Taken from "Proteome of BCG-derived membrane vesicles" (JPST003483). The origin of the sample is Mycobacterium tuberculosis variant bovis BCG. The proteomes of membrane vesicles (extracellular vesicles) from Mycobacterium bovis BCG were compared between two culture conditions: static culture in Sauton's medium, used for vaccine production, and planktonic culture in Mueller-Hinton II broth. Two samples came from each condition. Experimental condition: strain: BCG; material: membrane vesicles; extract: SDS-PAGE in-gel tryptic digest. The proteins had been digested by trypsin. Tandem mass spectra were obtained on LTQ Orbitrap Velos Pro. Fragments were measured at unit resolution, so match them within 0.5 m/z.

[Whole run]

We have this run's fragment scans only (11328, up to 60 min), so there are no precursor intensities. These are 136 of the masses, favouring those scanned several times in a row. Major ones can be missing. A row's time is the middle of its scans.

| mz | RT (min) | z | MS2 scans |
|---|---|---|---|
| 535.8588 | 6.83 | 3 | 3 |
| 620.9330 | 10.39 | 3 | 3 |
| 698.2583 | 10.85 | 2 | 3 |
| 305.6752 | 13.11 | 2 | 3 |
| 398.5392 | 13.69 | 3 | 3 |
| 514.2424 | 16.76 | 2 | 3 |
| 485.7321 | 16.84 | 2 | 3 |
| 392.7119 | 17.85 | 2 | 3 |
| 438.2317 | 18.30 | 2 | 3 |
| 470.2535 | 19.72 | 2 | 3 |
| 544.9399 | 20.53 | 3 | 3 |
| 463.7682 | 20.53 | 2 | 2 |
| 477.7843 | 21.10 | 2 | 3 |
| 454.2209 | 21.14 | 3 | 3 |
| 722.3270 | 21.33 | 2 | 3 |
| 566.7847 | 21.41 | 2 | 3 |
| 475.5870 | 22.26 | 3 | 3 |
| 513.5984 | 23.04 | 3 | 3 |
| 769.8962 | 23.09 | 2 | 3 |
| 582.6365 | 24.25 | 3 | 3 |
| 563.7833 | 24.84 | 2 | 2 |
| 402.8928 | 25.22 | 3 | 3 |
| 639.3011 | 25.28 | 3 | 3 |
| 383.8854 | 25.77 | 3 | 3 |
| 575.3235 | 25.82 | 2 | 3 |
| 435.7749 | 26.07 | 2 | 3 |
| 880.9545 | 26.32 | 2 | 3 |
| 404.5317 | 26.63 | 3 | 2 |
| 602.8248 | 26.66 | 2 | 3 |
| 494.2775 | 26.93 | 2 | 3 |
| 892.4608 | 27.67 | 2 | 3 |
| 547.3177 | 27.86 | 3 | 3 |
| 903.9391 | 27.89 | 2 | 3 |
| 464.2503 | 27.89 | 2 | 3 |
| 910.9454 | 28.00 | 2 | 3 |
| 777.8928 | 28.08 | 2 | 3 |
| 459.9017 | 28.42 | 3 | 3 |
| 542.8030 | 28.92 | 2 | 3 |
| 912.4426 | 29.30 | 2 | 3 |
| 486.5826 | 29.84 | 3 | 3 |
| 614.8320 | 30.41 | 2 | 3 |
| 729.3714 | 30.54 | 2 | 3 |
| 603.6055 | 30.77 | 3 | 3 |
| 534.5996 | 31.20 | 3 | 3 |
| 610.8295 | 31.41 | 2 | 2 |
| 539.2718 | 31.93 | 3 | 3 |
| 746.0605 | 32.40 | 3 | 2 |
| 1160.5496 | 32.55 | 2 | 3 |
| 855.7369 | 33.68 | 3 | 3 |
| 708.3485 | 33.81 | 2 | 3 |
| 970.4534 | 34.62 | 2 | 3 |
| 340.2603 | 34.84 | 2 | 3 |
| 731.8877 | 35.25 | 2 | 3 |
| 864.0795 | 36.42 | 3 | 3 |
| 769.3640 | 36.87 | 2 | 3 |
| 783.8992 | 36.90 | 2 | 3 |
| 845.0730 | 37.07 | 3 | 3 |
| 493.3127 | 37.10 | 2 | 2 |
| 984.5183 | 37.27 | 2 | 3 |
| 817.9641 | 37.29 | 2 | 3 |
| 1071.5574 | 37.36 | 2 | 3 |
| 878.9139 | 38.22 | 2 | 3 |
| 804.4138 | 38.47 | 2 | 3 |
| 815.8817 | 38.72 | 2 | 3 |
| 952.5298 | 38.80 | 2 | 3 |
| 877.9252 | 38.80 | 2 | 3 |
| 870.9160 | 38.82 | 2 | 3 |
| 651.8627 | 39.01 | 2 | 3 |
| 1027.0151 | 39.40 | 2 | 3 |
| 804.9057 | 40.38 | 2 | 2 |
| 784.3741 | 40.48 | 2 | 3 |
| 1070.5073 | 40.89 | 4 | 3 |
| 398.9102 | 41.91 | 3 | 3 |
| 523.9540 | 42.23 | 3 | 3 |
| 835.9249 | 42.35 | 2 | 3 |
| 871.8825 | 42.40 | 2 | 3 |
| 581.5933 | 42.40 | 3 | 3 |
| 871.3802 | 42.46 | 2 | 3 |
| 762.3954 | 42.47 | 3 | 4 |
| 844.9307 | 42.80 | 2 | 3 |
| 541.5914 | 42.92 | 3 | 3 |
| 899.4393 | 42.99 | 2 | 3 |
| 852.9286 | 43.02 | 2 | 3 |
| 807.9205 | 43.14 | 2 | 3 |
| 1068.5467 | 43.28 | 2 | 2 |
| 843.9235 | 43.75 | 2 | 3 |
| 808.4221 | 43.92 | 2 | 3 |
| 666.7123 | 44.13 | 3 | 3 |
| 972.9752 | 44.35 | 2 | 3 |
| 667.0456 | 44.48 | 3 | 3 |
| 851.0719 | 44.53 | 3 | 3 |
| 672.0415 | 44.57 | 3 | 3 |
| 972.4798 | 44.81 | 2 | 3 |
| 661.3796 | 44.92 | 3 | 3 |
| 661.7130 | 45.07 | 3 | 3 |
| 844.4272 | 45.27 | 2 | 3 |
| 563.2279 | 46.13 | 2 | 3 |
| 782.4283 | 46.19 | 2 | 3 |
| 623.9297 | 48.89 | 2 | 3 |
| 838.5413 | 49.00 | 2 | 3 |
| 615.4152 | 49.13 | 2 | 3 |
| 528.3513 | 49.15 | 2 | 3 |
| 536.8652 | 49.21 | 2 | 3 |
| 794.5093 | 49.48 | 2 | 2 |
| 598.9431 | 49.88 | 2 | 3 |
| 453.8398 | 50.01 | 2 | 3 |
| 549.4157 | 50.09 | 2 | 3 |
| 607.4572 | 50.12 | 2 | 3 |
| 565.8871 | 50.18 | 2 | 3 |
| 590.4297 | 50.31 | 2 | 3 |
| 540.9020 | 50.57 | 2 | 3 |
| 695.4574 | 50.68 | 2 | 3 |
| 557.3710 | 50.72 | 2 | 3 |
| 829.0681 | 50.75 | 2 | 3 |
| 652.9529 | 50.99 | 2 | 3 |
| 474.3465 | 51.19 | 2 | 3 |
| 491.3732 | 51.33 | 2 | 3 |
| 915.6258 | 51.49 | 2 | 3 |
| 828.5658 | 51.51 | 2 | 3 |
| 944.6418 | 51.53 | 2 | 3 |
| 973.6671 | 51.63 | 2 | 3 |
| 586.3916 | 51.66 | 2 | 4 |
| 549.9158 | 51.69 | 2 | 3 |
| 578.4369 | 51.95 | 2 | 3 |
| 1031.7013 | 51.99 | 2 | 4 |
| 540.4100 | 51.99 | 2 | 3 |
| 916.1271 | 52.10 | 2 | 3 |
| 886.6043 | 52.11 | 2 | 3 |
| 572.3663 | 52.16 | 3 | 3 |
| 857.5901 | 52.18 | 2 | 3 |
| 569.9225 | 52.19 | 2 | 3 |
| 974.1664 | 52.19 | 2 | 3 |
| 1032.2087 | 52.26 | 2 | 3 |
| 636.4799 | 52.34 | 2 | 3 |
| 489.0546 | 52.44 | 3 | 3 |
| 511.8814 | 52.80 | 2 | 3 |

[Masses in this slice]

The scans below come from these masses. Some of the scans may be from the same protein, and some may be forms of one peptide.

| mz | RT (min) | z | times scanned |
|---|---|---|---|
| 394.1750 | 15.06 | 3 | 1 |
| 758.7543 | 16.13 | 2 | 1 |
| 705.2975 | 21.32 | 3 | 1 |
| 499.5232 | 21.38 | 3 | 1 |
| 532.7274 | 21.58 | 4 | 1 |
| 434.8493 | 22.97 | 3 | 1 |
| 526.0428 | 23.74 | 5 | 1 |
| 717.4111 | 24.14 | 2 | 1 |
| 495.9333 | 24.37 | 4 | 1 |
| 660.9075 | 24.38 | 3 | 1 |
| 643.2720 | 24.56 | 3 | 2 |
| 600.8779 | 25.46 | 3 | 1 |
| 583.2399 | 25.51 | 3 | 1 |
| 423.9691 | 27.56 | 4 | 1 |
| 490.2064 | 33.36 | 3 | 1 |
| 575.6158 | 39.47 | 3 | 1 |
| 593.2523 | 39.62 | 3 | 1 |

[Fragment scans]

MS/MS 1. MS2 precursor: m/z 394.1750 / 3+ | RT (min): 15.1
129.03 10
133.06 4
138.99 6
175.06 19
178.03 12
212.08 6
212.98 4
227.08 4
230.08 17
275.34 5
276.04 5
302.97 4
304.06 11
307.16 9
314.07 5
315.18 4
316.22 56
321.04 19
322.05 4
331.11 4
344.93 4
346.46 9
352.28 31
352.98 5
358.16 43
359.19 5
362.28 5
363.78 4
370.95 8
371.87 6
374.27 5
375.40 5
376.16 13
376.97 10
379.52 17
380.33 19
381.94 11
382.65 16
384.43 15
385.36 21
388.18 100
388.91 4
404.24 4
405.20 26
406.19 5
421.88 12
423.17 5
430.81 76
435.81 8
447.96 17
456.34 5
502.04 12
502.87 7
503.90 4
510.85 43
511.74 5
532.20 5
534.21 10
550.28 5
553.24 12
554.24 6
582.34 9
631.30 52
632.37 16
Identified fragments: 175.06 -> y1 +R, 405.20 -> y3 +SE(me), 534.21 -> y4 +E, 631.30 -> y5 +P, 316.22 -> y5(2+), 380.33 -> y6(2+) +K, 430.81 -> y7(2+) +T, 510.85 -> y8(2+) +C(cam), 321.04 -> b2 +C(cam)C(cam), 550.28 -> b4 +TK, 307.16 -> y5-18(2+), 532.20 -> b4-18, 133.06 -> a1, 406.19 -> y3 iso1, 632.37 -> y5 iso1
Rank 1: C(cam)C(cam)TKPESE(me)R, probability 0.80; C(cam)C(cam)TKPE(me)SER, probability 0.05
Too few site-determining ions to place the modification firmly.

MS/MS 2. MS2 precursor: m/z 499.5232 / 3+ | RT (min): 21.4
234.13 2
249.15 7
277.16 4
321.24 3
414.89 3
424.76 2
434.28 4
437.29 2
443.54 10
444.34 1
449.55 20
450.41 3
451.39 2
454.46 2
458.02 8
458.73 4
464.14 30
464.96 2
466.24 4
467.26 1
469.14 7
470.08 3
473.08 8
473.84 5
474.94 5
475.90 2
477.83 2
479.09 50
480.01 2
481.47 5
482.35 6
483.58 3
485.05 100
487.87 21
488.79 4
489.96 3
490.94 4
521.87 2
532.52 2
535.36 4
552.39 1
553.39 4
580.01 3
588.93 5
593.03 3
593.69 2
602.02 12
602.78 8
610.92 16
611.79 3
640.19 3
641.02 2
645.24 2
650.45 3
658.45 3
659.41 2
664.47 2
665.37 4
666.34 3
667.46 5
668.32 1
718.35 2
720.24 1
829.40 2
Identified fragments: 321.24 -> y3 +SSK, 434.28 -> y4 +I, 535.36 -> y5 +T, 610.92 -> y10(2+), 277.16 -> b2 +YI, 437.29 -> b3 +C(cam), 464.14 -> y8-18(2+), 249.15 -> a2, 602.02 -> y10-18(2+) or y10-17(2+)
Rank 1: YIC(cam)DNQDTISSK with an iron(III) ion in place of three protons (+52.911 Da) (unlocalised), probability 0.90

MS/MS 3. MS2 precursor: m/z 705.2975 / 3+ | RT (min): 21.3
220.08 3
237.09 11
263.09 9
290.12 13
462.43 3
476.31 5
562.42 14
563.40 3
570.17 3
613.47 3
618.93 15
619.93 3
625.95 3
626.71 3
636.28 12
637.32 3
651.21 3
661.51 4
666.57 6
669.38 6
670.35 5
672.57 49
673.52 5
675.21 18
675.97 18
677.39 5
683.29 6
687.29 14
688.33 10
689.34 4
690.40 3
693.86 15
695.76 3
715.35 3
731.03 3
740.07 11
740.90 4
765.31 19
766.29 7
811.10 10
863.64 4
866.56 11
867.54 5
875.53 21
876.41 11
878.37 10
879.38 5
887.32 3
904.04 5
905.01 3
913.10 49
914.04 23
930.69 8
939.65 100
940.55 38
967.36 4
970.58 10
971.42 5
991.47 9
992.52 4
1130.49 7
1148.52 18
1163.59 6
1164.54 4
Identified fragments: 290.12 -> y2 +DR, 636.28 -> y5 +C(cam)AD, 765.31 -> y6 +E, 878.37 -> y7 +L, 991.47 -> y8 +L, 1163.59 -> y10 +GD, 875.53 -> y14(2+), 939.65 -> y15(2+) +K, 672.57 -> y16(3+) +H, 237.09 -> b2 +VH, 562.42 -> b9(2+), 618.93 -> b10(2+) +L, 675.21 -> b11(2+) +L, 740.07 -> b12(2+) +E, 913.10 -> b15(2+) +C(cam)AD, 970.58 -> b16(2+) +D, 866.56 -> y14-18(2+), 811.10 -> y13(2+) or b13-18(2+), 766.29 -> y6 iso1, 879.38 -> y7 iso1, 992.52 -> y8 iso1, 1164.54 -> y10 iso1
Rank 1: VHKEC(cam)C(cam)HGDLLEC(cam)ADDR, probability 0.99

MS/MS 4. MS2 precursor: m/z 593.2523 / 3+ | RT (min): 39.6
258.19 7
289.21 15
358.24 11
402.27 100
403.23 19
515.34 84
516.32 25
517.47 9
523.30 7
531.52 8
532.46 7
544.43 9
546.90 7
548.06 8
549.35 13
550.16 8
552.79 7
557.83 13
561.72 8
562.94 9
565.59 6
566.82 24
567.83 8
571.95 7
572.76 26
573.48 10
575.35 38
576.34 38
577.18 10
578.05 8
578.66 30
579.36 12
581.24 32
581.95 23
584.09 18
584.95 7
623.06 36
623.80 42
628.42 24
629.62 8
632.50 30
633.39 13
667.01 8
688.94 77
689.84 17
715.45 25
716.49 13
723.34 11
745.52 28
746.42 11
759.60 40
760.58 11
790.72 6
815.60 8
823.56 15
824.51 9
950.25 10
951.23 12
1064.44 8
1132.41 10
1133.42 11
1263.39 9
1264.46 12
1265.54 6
Identified fragments: 289.21 -> y2 +NR, 402.27 -> y3 +L, 515.34 -> y4 +I, 258.19 -> y4(2+), 628.42 -> y5 +L, 715.45 -> y6 +S, 358.24 -> y6(2+), 950.25 -> b7, 1263.39 -> b10 +LSL, 632.50 -> b10(2+), 688.94 -> b11(2+) +I, 745.52 -> b12(2+) +L, 523.30 -> b8-18(2+), 566.82 -> b9-18(2+), 403.23 -> y3 iso1, 516.32 -> y4 iso1, 716.49 -> y6 iso1
Rank 1: MPC(cam)TEDYLSLILNR plus an iron(III) ion in place of three protons (+52.911 Da), site not determined, probability 0.90

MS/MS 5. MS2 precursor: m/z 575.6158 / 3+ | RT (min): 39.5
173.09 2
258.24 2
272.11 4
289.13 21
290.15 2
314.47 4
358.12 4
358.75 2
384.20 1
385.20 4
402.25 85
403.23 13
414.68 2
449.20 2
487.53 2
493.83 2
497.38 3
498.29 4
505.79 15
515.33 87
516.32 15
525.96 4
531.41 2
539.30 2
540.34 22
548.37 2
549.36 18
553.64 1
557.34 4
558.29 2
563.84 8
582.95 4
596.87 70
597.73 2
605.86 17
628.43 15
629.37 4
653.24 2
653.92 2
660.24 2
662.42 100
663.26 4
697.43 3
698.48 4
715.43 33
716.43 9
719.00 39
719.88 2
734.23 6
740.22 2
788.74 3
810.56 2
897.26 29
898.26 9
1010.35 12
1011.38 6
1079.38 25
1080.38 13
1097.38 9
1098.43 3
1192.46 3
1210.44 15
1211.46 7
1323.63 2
Relative to scan 4, this peptide measures about 52.91 Da lighter. Shared peaks include scan 4's y2, y3, y4, y5, y6 and y6(2+). Moved by the same mass, divided by the ion's charge: scan 4's b7 to 897.26, b10 to 1210.44, b10(2+) to 605.86, b11(2+) to 662.42, b12(2+) to 719.00.
Identified fragments: 289.13 -> y2 +NR, 402.25 -> y3 +L, 515.33 -> y4 +I, 628.43 -> y5 +L, 715.43 -> y6 +S, 358.12 -> y6(2+), 734.23 -> b6, 897.26 -> b7 +Y, 1010.35 -> b8 +L, 505.79 -> b8(2+), 1097.38 -> b9 +S, 549.36 -> b9(2+), 1210.44 -> b10 +L, 605.86 -> b10(2+), 1323.63 -> b11 +I, 662.42 -> b11(2+), 719.00 -> b12(2+) +L, 272.11 -> y2-17, 385.20 -> y3-17, 498.29 -> y4-17, 697.43 -> y6-18, 698.48 -> y6-17, 1079.38 -> b9-18, 540.34 -> b9-18(2+), 1192.46 -> b10-18, 596.87 -> b10-18(2+), 653.24 -> b11-18(2+), 403.23 -> y3 iso1, 516.32 -> y4 iso1, 629.37 -> y5 iso1, 716.43 -> y6 iso1, 898.26 -> b7 iso1, 1011.38 -> b8 iso1, 1080.38 -> b9-18 iso1, 1098.43 -> b9 iso1, 1211.46 -> b10 iso1
Rank 1: MPC(cam)TEDYLSLILNR, probability 0.99

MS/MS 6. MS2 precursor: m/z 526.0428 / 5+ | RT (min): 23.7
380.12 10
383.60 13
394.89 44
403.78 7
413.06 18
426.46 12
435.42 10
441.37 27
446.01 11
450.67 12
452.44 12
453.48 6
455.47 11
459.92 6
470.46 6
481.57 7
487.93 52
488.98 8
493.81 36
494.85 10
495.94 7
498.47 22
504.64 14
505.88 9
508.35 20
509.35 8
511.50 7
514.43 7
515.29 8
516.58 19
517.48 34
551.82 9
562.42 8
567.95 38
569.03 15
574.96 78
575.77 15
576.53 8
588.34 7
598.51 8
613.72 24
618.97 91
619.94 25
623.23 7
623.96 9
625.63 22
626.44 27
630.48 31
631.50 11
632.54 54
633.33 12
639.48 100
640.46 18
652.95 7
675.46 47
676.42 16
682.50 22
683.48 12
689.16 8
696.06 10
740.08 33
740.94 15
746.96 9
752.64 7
Identified fragments: no assignments
Rank 1: not identified

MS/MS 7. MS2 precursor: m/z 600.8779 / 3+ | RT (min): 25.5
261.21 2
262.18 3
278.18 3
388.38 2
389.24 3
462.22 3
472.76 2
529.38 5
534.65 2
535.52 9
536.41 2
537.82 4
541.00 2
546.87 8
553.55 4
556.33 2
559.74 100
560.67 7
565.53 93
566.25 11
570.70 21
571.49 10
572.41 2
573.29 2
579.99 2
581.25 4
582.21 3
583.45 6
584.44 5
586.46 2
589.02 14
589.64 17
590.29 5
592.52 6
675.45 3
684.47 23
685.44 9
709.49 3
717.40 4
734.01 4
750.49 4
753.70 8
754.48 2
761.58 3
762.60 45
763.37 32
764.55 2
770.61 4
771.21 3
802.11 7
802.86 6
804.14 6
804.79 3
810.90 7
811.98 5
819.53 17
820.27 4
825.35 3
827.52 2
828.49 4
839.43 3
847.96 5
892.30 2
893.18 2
Identified fragments: 262.18 -> y2 +DK, 462.22 -> y4 +AE, 590.29 -> y5 +Q, 684.47 -> y10(2+), 762.60 -> y12(2+) +GV, 819.53 -> y13(2+) +N, 278.18 -> b2 +YN, 581.25 -> b5 +GVF
Rank 1: YNGVFQEC(cam)C(cam)QAEDK and an iron(III) ion in place of three protons (+52.911 Da), position not fixed by the fragments, probability 0.90

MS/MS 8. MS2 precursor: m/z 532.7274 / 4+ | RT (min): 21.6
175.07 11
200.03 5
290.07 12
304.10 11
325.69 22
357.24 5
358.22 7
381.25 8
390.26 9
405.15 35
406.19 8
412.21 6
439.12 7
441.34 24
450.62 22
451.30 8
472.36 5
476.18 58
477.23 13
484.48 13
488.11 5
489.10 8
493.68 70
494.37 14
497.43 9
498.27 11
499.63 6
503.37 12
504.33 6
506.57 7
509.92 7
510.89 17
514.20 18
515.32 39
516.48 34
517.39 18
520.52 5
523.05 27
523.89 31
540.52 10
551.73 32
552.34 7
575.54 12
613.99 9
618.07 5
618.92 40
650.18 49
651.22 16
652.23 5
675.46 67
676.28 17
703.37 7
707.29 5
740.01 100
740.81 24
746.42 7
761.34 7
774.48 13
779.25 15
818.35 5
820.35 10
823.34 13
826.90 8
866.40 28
Compared with scan 3, the neutral mass is about 14.01 Da heavier. The peaks in common include that scan's b10(2+), b11(2+), b12(2+) and y2. Moved by the same mass: scan 3's y5 to 650.18, y6 to 779.25.
Identified fragments: 175.07 -> y1 +R, 290.07 -> y2 +D, 405.15 -> y3 +D, 476.18 -> y4 +A, 650.18 -> y5 +C(pam), 325.69 -> y5(2+), 779.25 -> y6 +E, 390.26 -> y6(2+), 503.37 -> y8(2+) +LL, 618.92 -> b10(2+), 675.46 -> b11(2+) +L, 740.01 -> b12(2+) +E, 493.68 -> b12(3+), 826.90 -> b13(2+) +C(pam), 575.54 -> b14(3+) +A, 761.34 -> y6-18, 494.37 -> b4 or y8-18(2+), 551.73 -> b13(3+) or y9-18(2+), 406.19 -> y3 iso1, 651.22 -> y5 iso1
Rank 1: VHKEC(cam)C(cam)HGDLLEC(pam)ADDR, probability 0.90

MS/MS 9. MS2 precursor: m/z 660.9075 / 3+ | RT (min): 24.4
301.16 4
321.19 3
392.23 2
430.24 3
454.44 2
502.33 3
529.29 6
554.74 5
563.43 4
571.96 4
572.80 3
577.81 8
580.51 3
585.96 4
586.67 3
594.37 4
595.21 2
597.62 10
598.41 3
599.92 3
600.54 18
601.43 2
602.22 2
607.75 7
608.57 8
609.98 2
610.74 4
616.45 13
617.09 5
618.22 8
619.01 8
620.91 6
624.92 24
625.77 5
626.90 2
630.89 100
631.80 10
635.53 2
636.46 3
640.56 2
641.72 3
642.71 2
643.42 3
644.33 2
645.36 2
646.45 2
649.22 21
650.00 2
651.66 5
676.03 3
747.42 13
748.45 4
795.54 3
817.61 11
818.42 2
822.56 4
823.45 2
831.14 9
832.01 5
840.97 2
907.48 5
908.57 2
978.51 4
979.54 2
Identified fragments: 301.16 -> y3 +GPK, 430.24 -> y4 +E, 529.29 -> y5 +V, 600.54 -> y6 +A, 747.42 -> y7 +F, 907.48 -> y8 +C(cam), 978.51 -> y9 +A, 831.14 -> y15(2+), 601.43 -> y6 iso1, 748.45 -> y7 iso1, 908.57 -> y8 iso1, 979.54 -> y9 iso1
Rank 1: C(cam)C(cam)AADDKEAC(cam)FAVEGPK and an iron(III) ion in place of three protons (+52.911 Da), position not fixed by the fragments, probability 0.90

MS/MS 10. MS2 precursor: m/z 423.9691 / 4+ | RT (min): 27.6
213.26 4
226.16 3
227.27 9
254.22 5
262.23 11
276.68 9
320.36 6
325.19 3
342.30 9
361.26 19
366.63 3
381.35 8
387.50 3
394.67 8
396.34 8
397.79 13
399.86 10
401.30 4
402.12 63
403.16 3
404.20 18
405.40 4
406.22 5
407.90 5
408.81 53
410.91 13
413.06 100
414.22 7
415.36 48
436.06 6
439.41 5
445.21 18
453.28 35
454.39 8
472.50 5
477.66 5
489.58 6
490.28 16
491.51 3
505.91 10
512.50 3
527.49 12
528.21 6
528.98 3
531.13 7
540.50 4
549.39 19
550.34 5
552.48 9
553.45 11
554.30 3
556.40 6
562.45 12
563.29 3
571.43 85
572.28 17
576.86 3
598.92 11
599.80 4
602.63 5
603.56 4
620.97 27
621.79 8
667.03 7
Identified fragments: no assignments
Rank 1: unknown

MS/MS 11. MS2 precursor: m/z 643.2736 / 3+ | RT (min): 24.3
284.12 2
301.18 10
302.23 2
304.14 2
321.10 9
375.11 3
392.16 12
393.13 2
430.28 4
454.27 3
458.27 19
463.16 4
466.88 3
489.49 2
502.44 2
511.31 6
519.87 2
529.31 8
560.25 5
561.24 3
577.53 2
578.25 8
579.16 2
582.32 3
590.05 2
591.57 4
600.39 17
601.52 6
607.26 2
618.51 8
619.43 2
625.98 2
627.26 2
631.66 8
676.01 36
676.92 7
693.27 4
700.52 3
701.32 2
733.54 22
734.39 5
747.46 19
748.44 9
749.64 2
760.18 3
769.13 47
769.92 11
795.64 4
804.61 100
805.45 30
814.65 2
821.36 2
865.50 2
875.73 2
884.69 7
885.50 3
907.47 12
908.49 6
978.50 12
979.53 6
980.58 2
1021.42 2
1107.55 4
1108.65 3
Against scan 9, the neutral mass is about 52.90 Da lighter. Shared peaks include that scan's y3, y4, y5, y6, y7, y8 and y9. Moved by the same mass, divided by the ion's charge: scan 9's y15(2+) to 804.61.
Identified fragments: 301.18 -> y3 +GPK, 430.28 -> y4 +E, 529.31 -> y5 +V, 600.39 -> y6 +A, 747.46 -> y7 +F, 907.47 -> y8 +C(cam), 454.27 -> y8(2+), 978.50 -> y9 +A, 1107.55 -> y10 +E, 618.51 -> y11(2+) +K, 676.01 -> y12(2+) +D, 733.54 -> y13(2+) +D, 769.13 -> y14(2+) +A, 804.61 -> y15(2+) +A, 321.10 -> b2 +C(cam)C(cam), 392.16 -> b3 +A, 463.16 -> b4 +A, 578.25 -> b5 +D, 693.27 -> b6 +D, 821.36 -> b7 +K, 1021.42 -> b9 +EA, 560.25 -> b5-18, 393.13 -> b3 iso1, 561.24 -> b5-18 iso1, 579.16 -> b5 iso1, 601.52 -> y6 iso1, 748.44 -> y7 iso1, 908.49 -> y8 iso1, 979.53 -> y9 iso1, 1108.65 -> y10 iso1
Rank 1: C(cam)C(cam)AADDKEAC(cam)FAVEGPK, probability 0.99

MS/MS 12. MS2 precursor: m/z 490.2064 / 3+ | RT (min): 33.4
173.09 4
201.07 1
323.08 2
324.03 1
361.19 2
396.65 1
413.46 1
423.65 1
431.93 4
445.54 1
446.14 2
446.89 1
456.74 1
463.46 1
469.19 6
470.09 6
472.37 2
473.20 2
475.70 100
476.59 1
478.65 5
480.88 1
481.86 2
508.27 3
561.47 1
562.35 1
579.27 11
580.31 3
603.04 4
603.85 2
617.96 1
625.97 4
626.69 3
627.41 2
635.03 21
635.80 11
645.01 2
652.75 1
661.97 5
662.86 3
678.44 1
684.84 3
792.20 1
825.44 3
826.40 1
Identified fragments: 508.27 -> y4, 579.27 -> y5 +A, 825.44 -> y7 +FV, 635.03 -> y10(2+) +M(ox)E(fe)N, 661.97 -> b11(2+), 173.09 -> a2, 580.31 -> y5 iso1, 826.40 -> y7 iso1
Rank 1: TVM(ox)ENFVAFVDK + an iron(III) ion in place of three protons (+52.911 Da) (site open), probability 0.90

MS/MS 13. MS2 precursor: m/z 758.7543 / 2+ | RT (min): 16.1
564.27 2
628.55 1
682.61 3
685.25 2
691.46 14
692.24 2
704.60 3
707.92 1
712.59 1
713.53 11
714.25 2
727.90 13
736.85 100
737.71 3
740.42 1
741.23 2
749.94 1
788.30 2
Identified fragments: 564.27 -> y5
Rank 1: TC(cam)VADESHAGC(cam)EK with an iron(III) ion in place of three protons (+52.911 Da); the site is not settled, probability 0.40; another sequence or form, probability 0.60

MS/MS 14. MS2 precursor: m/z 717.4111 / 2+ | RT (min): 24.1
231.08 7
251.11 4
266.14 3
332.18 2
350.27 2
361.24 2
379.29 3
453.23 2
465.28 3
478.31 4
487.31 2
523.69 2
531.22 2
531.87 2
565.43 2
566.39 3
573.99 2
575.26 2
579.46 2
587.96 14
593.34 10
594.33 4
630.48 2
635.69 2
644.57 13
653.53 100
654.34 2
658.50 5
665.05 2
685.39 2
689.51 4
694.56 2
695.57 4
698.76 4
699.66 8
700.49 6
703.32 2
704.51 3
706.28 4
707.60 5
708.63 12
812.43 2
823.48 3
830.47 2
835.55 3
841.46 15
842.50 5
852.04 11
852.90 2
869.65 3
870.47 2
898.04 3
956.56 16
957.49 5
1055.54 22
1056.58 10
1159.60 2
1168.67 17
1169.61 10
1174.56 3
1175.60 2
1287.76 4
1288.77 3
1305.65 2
Identified fragments: 487.31 -> y4, 841.46 -> y7 +EPQ, 956.56 -> y8 +D, 1055.54 -> y9 +V, 1168.67 -> y10 +L, 1305.65 -> y11 +H, 653.53 -> y11(2+), 266.14 -> b2 +KH, 379.29 -> b3 +L, 478.31 -> b4 +V, 593.34 -> b5 +D, 1174.56 -> b10, 587.96 -> b10(2+), 823.48 -> y7-18, 361.24 -> b3-18, 704.51 -> b6-18, 644.57 -> b11(2+) or y11-18(2+), 708.63 -> precursor-18(2+), 594.33 -> b5 iso1, 842.50 -> y7 iso1, 957.49 -> y8 iso1, 1056.58 -> y9 iso1, 1169.61 -> y10 iso1, 1175.60 -> b10 iso1
Rank 1: KHLVDEPQNLIK, probability 0.99

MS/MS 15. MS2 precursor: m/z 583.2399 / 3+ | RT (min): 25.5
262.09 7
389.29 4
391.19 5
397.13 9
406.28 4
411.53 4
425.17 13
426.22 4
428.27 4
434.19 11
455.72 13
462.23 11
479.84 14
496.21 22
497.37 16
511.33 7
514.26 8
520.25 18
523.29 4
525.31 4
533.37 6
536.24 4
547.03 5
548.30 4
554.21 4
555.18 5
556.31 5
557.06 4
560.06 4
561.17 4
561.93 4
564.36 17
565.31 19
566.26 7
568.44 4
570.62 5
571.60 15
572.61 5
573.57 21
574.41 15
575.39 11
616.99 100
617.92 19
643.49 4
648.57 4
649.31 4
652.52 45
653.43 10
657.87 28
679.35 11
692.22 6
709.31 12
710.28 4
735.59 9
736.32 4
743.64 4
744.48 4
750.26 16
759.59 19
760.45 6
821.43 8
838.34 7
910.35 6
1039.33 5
Relative to scan 7, the neutral mass is about 52.91 Da lighter. Recurring here: that scan's y2 and y4. Shifted by that mass, divided by the ion's charge: that scan's y10(2+) to 657.87.
Identified fragments: 262.09 -> y2 +DK, 391.19 -> y3 +E, 462.23 -> y4 +A, 750.26 -> y6 +C(cam)Q, 910.35 -> y7 +C(cam), 455.72 -> y7(2+), 1039.33 -> y8 +E, 520.25 -> y8(2+), 657.87 -> y10(2+) +FQ, 434.19 -> b4, 709.31 -> b6 +FQ, 838.34 -> b7 +E, 679.35 -> b11(2+), 564.36 -> b5-17, 710.28 -> b6 iso1
Rank 1: YNGVFQEC(cam)C(cam)QAEDK, probability 0.99

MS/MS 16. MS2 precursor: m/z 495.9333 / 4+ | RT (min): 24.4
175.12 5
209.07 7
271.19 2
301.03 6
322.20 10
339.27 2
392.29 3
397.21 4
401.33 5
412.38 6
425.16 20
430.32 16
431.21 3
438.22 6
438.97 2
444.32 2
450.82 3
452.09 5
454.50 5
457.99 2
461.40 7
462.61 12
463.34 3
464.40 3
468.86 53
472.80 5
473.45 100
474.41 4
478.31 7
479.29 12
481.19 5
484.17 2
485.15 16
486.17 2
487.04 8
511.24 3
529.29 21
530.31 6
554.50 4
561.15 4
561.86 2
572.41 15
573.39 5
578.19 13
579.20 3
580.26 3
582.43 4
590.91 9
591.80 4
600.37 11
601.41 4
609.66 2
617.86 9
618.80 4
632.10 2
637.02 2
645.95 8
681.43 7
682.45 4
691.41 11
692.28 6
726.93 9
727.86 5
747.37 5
Same neutral mass as scan 9, at another charge and at about the same time. Recurring here: scan 9's y4, y5, y6 and y7.
Identified fragments: 430.32 -> y4, 529.29 -> y5 +V, 600.37 -> y6 +A, 747.37 -> y7 +F, 468.86 -> y12(3+), 578.19 -> b5, 617.86 -> b10(2+), 691.41 -> b11(2+) +F, 726.93 -> b12(2+) +A, 431.21 -> y4 iso1, 530.31 -> y5 iso1, 579.20 -> b5 iso1, 601.41 -> y6 iso1
Rank 1: C(cam)C(cam)AADDKEAC(cam)FAVEGPK and an iron(III) ion in place of three protons (+52.911 Da), position not fixed by the fragments, probability 0.90

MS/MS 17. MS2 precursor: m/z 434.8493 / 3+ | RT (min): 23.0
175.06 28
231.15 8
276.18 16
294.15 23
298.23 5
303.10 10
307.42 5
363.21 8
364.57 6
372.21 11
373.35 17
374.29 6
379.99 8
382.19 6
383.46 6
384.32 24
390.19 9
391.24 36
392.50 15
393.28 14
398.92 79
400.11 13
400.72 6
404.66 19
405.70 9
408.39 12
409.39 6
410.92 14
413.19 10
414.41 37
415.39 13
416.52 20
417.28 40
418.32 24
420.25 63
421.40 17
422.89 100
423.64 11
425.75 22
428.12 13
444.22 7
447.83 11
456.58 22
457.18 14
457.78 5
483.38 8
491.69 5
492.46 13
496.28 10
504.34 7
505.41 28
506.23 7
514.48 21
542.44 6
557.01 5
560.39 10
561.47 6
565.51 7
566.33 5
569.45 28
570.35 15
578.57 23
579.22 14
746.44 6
Identified fragments: 294.15 -> y2 +FK, 560.39 -> y4 +EH, 746.44 -> y6 +GE, 514.48 -> y8(2+) +D(fe)L, 276.18 -> b2 +FK, 444.22 -> b3 +D(fe), 557.01 -> b4 +L, 372.21 -> b6(2+) +GE, 413.19 -> y3-18, 505.41 -> b8(2+) or y8-18(2+), 578.57 -> y9(2+) or b9(2+)
Rank 1: FKDLGEEHFK + an iron(III) ion in place of three protons (+52.911 Da) (site open), probability 0.90

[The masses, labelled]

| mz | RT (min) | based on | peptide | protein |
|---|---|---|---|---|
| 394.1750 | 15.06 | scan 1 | C(cam)C(cam)TKPESE(me)R (site uncertain) | ALB of Bos taurus, a contaminant |
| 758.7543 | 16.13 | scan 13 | TC(cam)VADESHAGC(cam)EK + an iron(III) ion in place of three protons (+52.911 Da) (site open) (only a guess) | ALB of Bos taurus, a contaminant, if the peptide is right |
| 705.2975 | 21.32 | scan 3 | VHKEC(cam)C(cam)HGDLLEC(cam)ADDR | ALB of Bos taurus, a contaminant |
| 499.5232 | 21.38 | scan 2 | YIC(cam)DNQDTISSK with an iron(III) ion in place of three protons (+52.911 Da) (unlocalised) | ALB of Bos taurus, a contaminant |
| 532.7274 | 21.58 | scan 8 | VHKEC(cam)C(cam)HGDLLEC(pam)ADDR | ALB of Bos taurus, a contaminant |
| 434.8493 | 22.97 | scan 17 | FKDLGEEHFK + an iron(III) ion in place of three protons (+52.911 Da) (site open) | ALB of Bos taurus, a contaminant |
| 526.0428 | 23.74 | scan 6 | not assigned | - |
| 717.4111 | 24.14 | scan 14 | KHLVDEPQNLIK | ALB of Bos taurus, a contaminant |
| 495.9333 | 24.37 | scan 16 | C(cam)C(cam)AADDKEAC(cam)FAVEGPK with an iron(III) ion in place of three protons (+52.911 Da); the site is not settled | ALB of Bos taurus, a contaminant |
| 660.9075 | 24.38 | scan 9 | C(cam)C(cam)AADDKEAC(cam)FAVEGPK plus an iron(III) ion in place of three protons (+52.911 Da), site not determined | ALB of Bos taurus, a contaminant |
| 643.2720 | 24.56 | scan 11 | C(cam)C(cam)AADDKEAC(cam)FAVEGPK | ALB of Bos taurus, a contaminant |
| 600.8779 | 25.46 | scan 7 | YNGVFQEC(cam)C(cam)QAEDK with an iron(III) ion in place of three protons (+52.911 Da); the site is not settled | ALB of Bos taurus, a contaminant |
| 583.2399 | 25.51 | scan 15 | YNGVFQEC(cam)C(cam)QAEDK | ALB of Bos taurus, a contaminant |
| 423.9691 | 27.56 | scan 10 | not assigned | - |
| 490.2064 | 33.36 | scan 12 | TVM(ox)ENFVAFVDK, carrying an iron(III) ion in place of three protons (+52.911 Da) at an undetermined site | ALB of Bos taurus, a contaminant |
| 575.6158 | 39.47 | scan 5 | MPC(cam)TEDYLSLILNR | ALB of Bos taurus, a contaminant |
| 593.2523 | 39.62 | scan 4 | MPC(cam)TEDYLSLILNR with an iron(III) ion in place of three protons (+52.911 Da); the site is not settled | ALB of Bos taurus, a contaminant |

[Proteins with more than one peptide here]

- Scans 1, 2, 3, 4, 5, 7, 8, 9, 11, 12, 14, 15, 16 and 17: 9 peptides of Albumin (ALB, P02769, Bos taurus), a common contaminant. These scans cover residues 35-44, 184-197, 264-280, 286-297, 401-412, 460-482 and 569-597 of its 607 residues. Scan 13 may belong here too.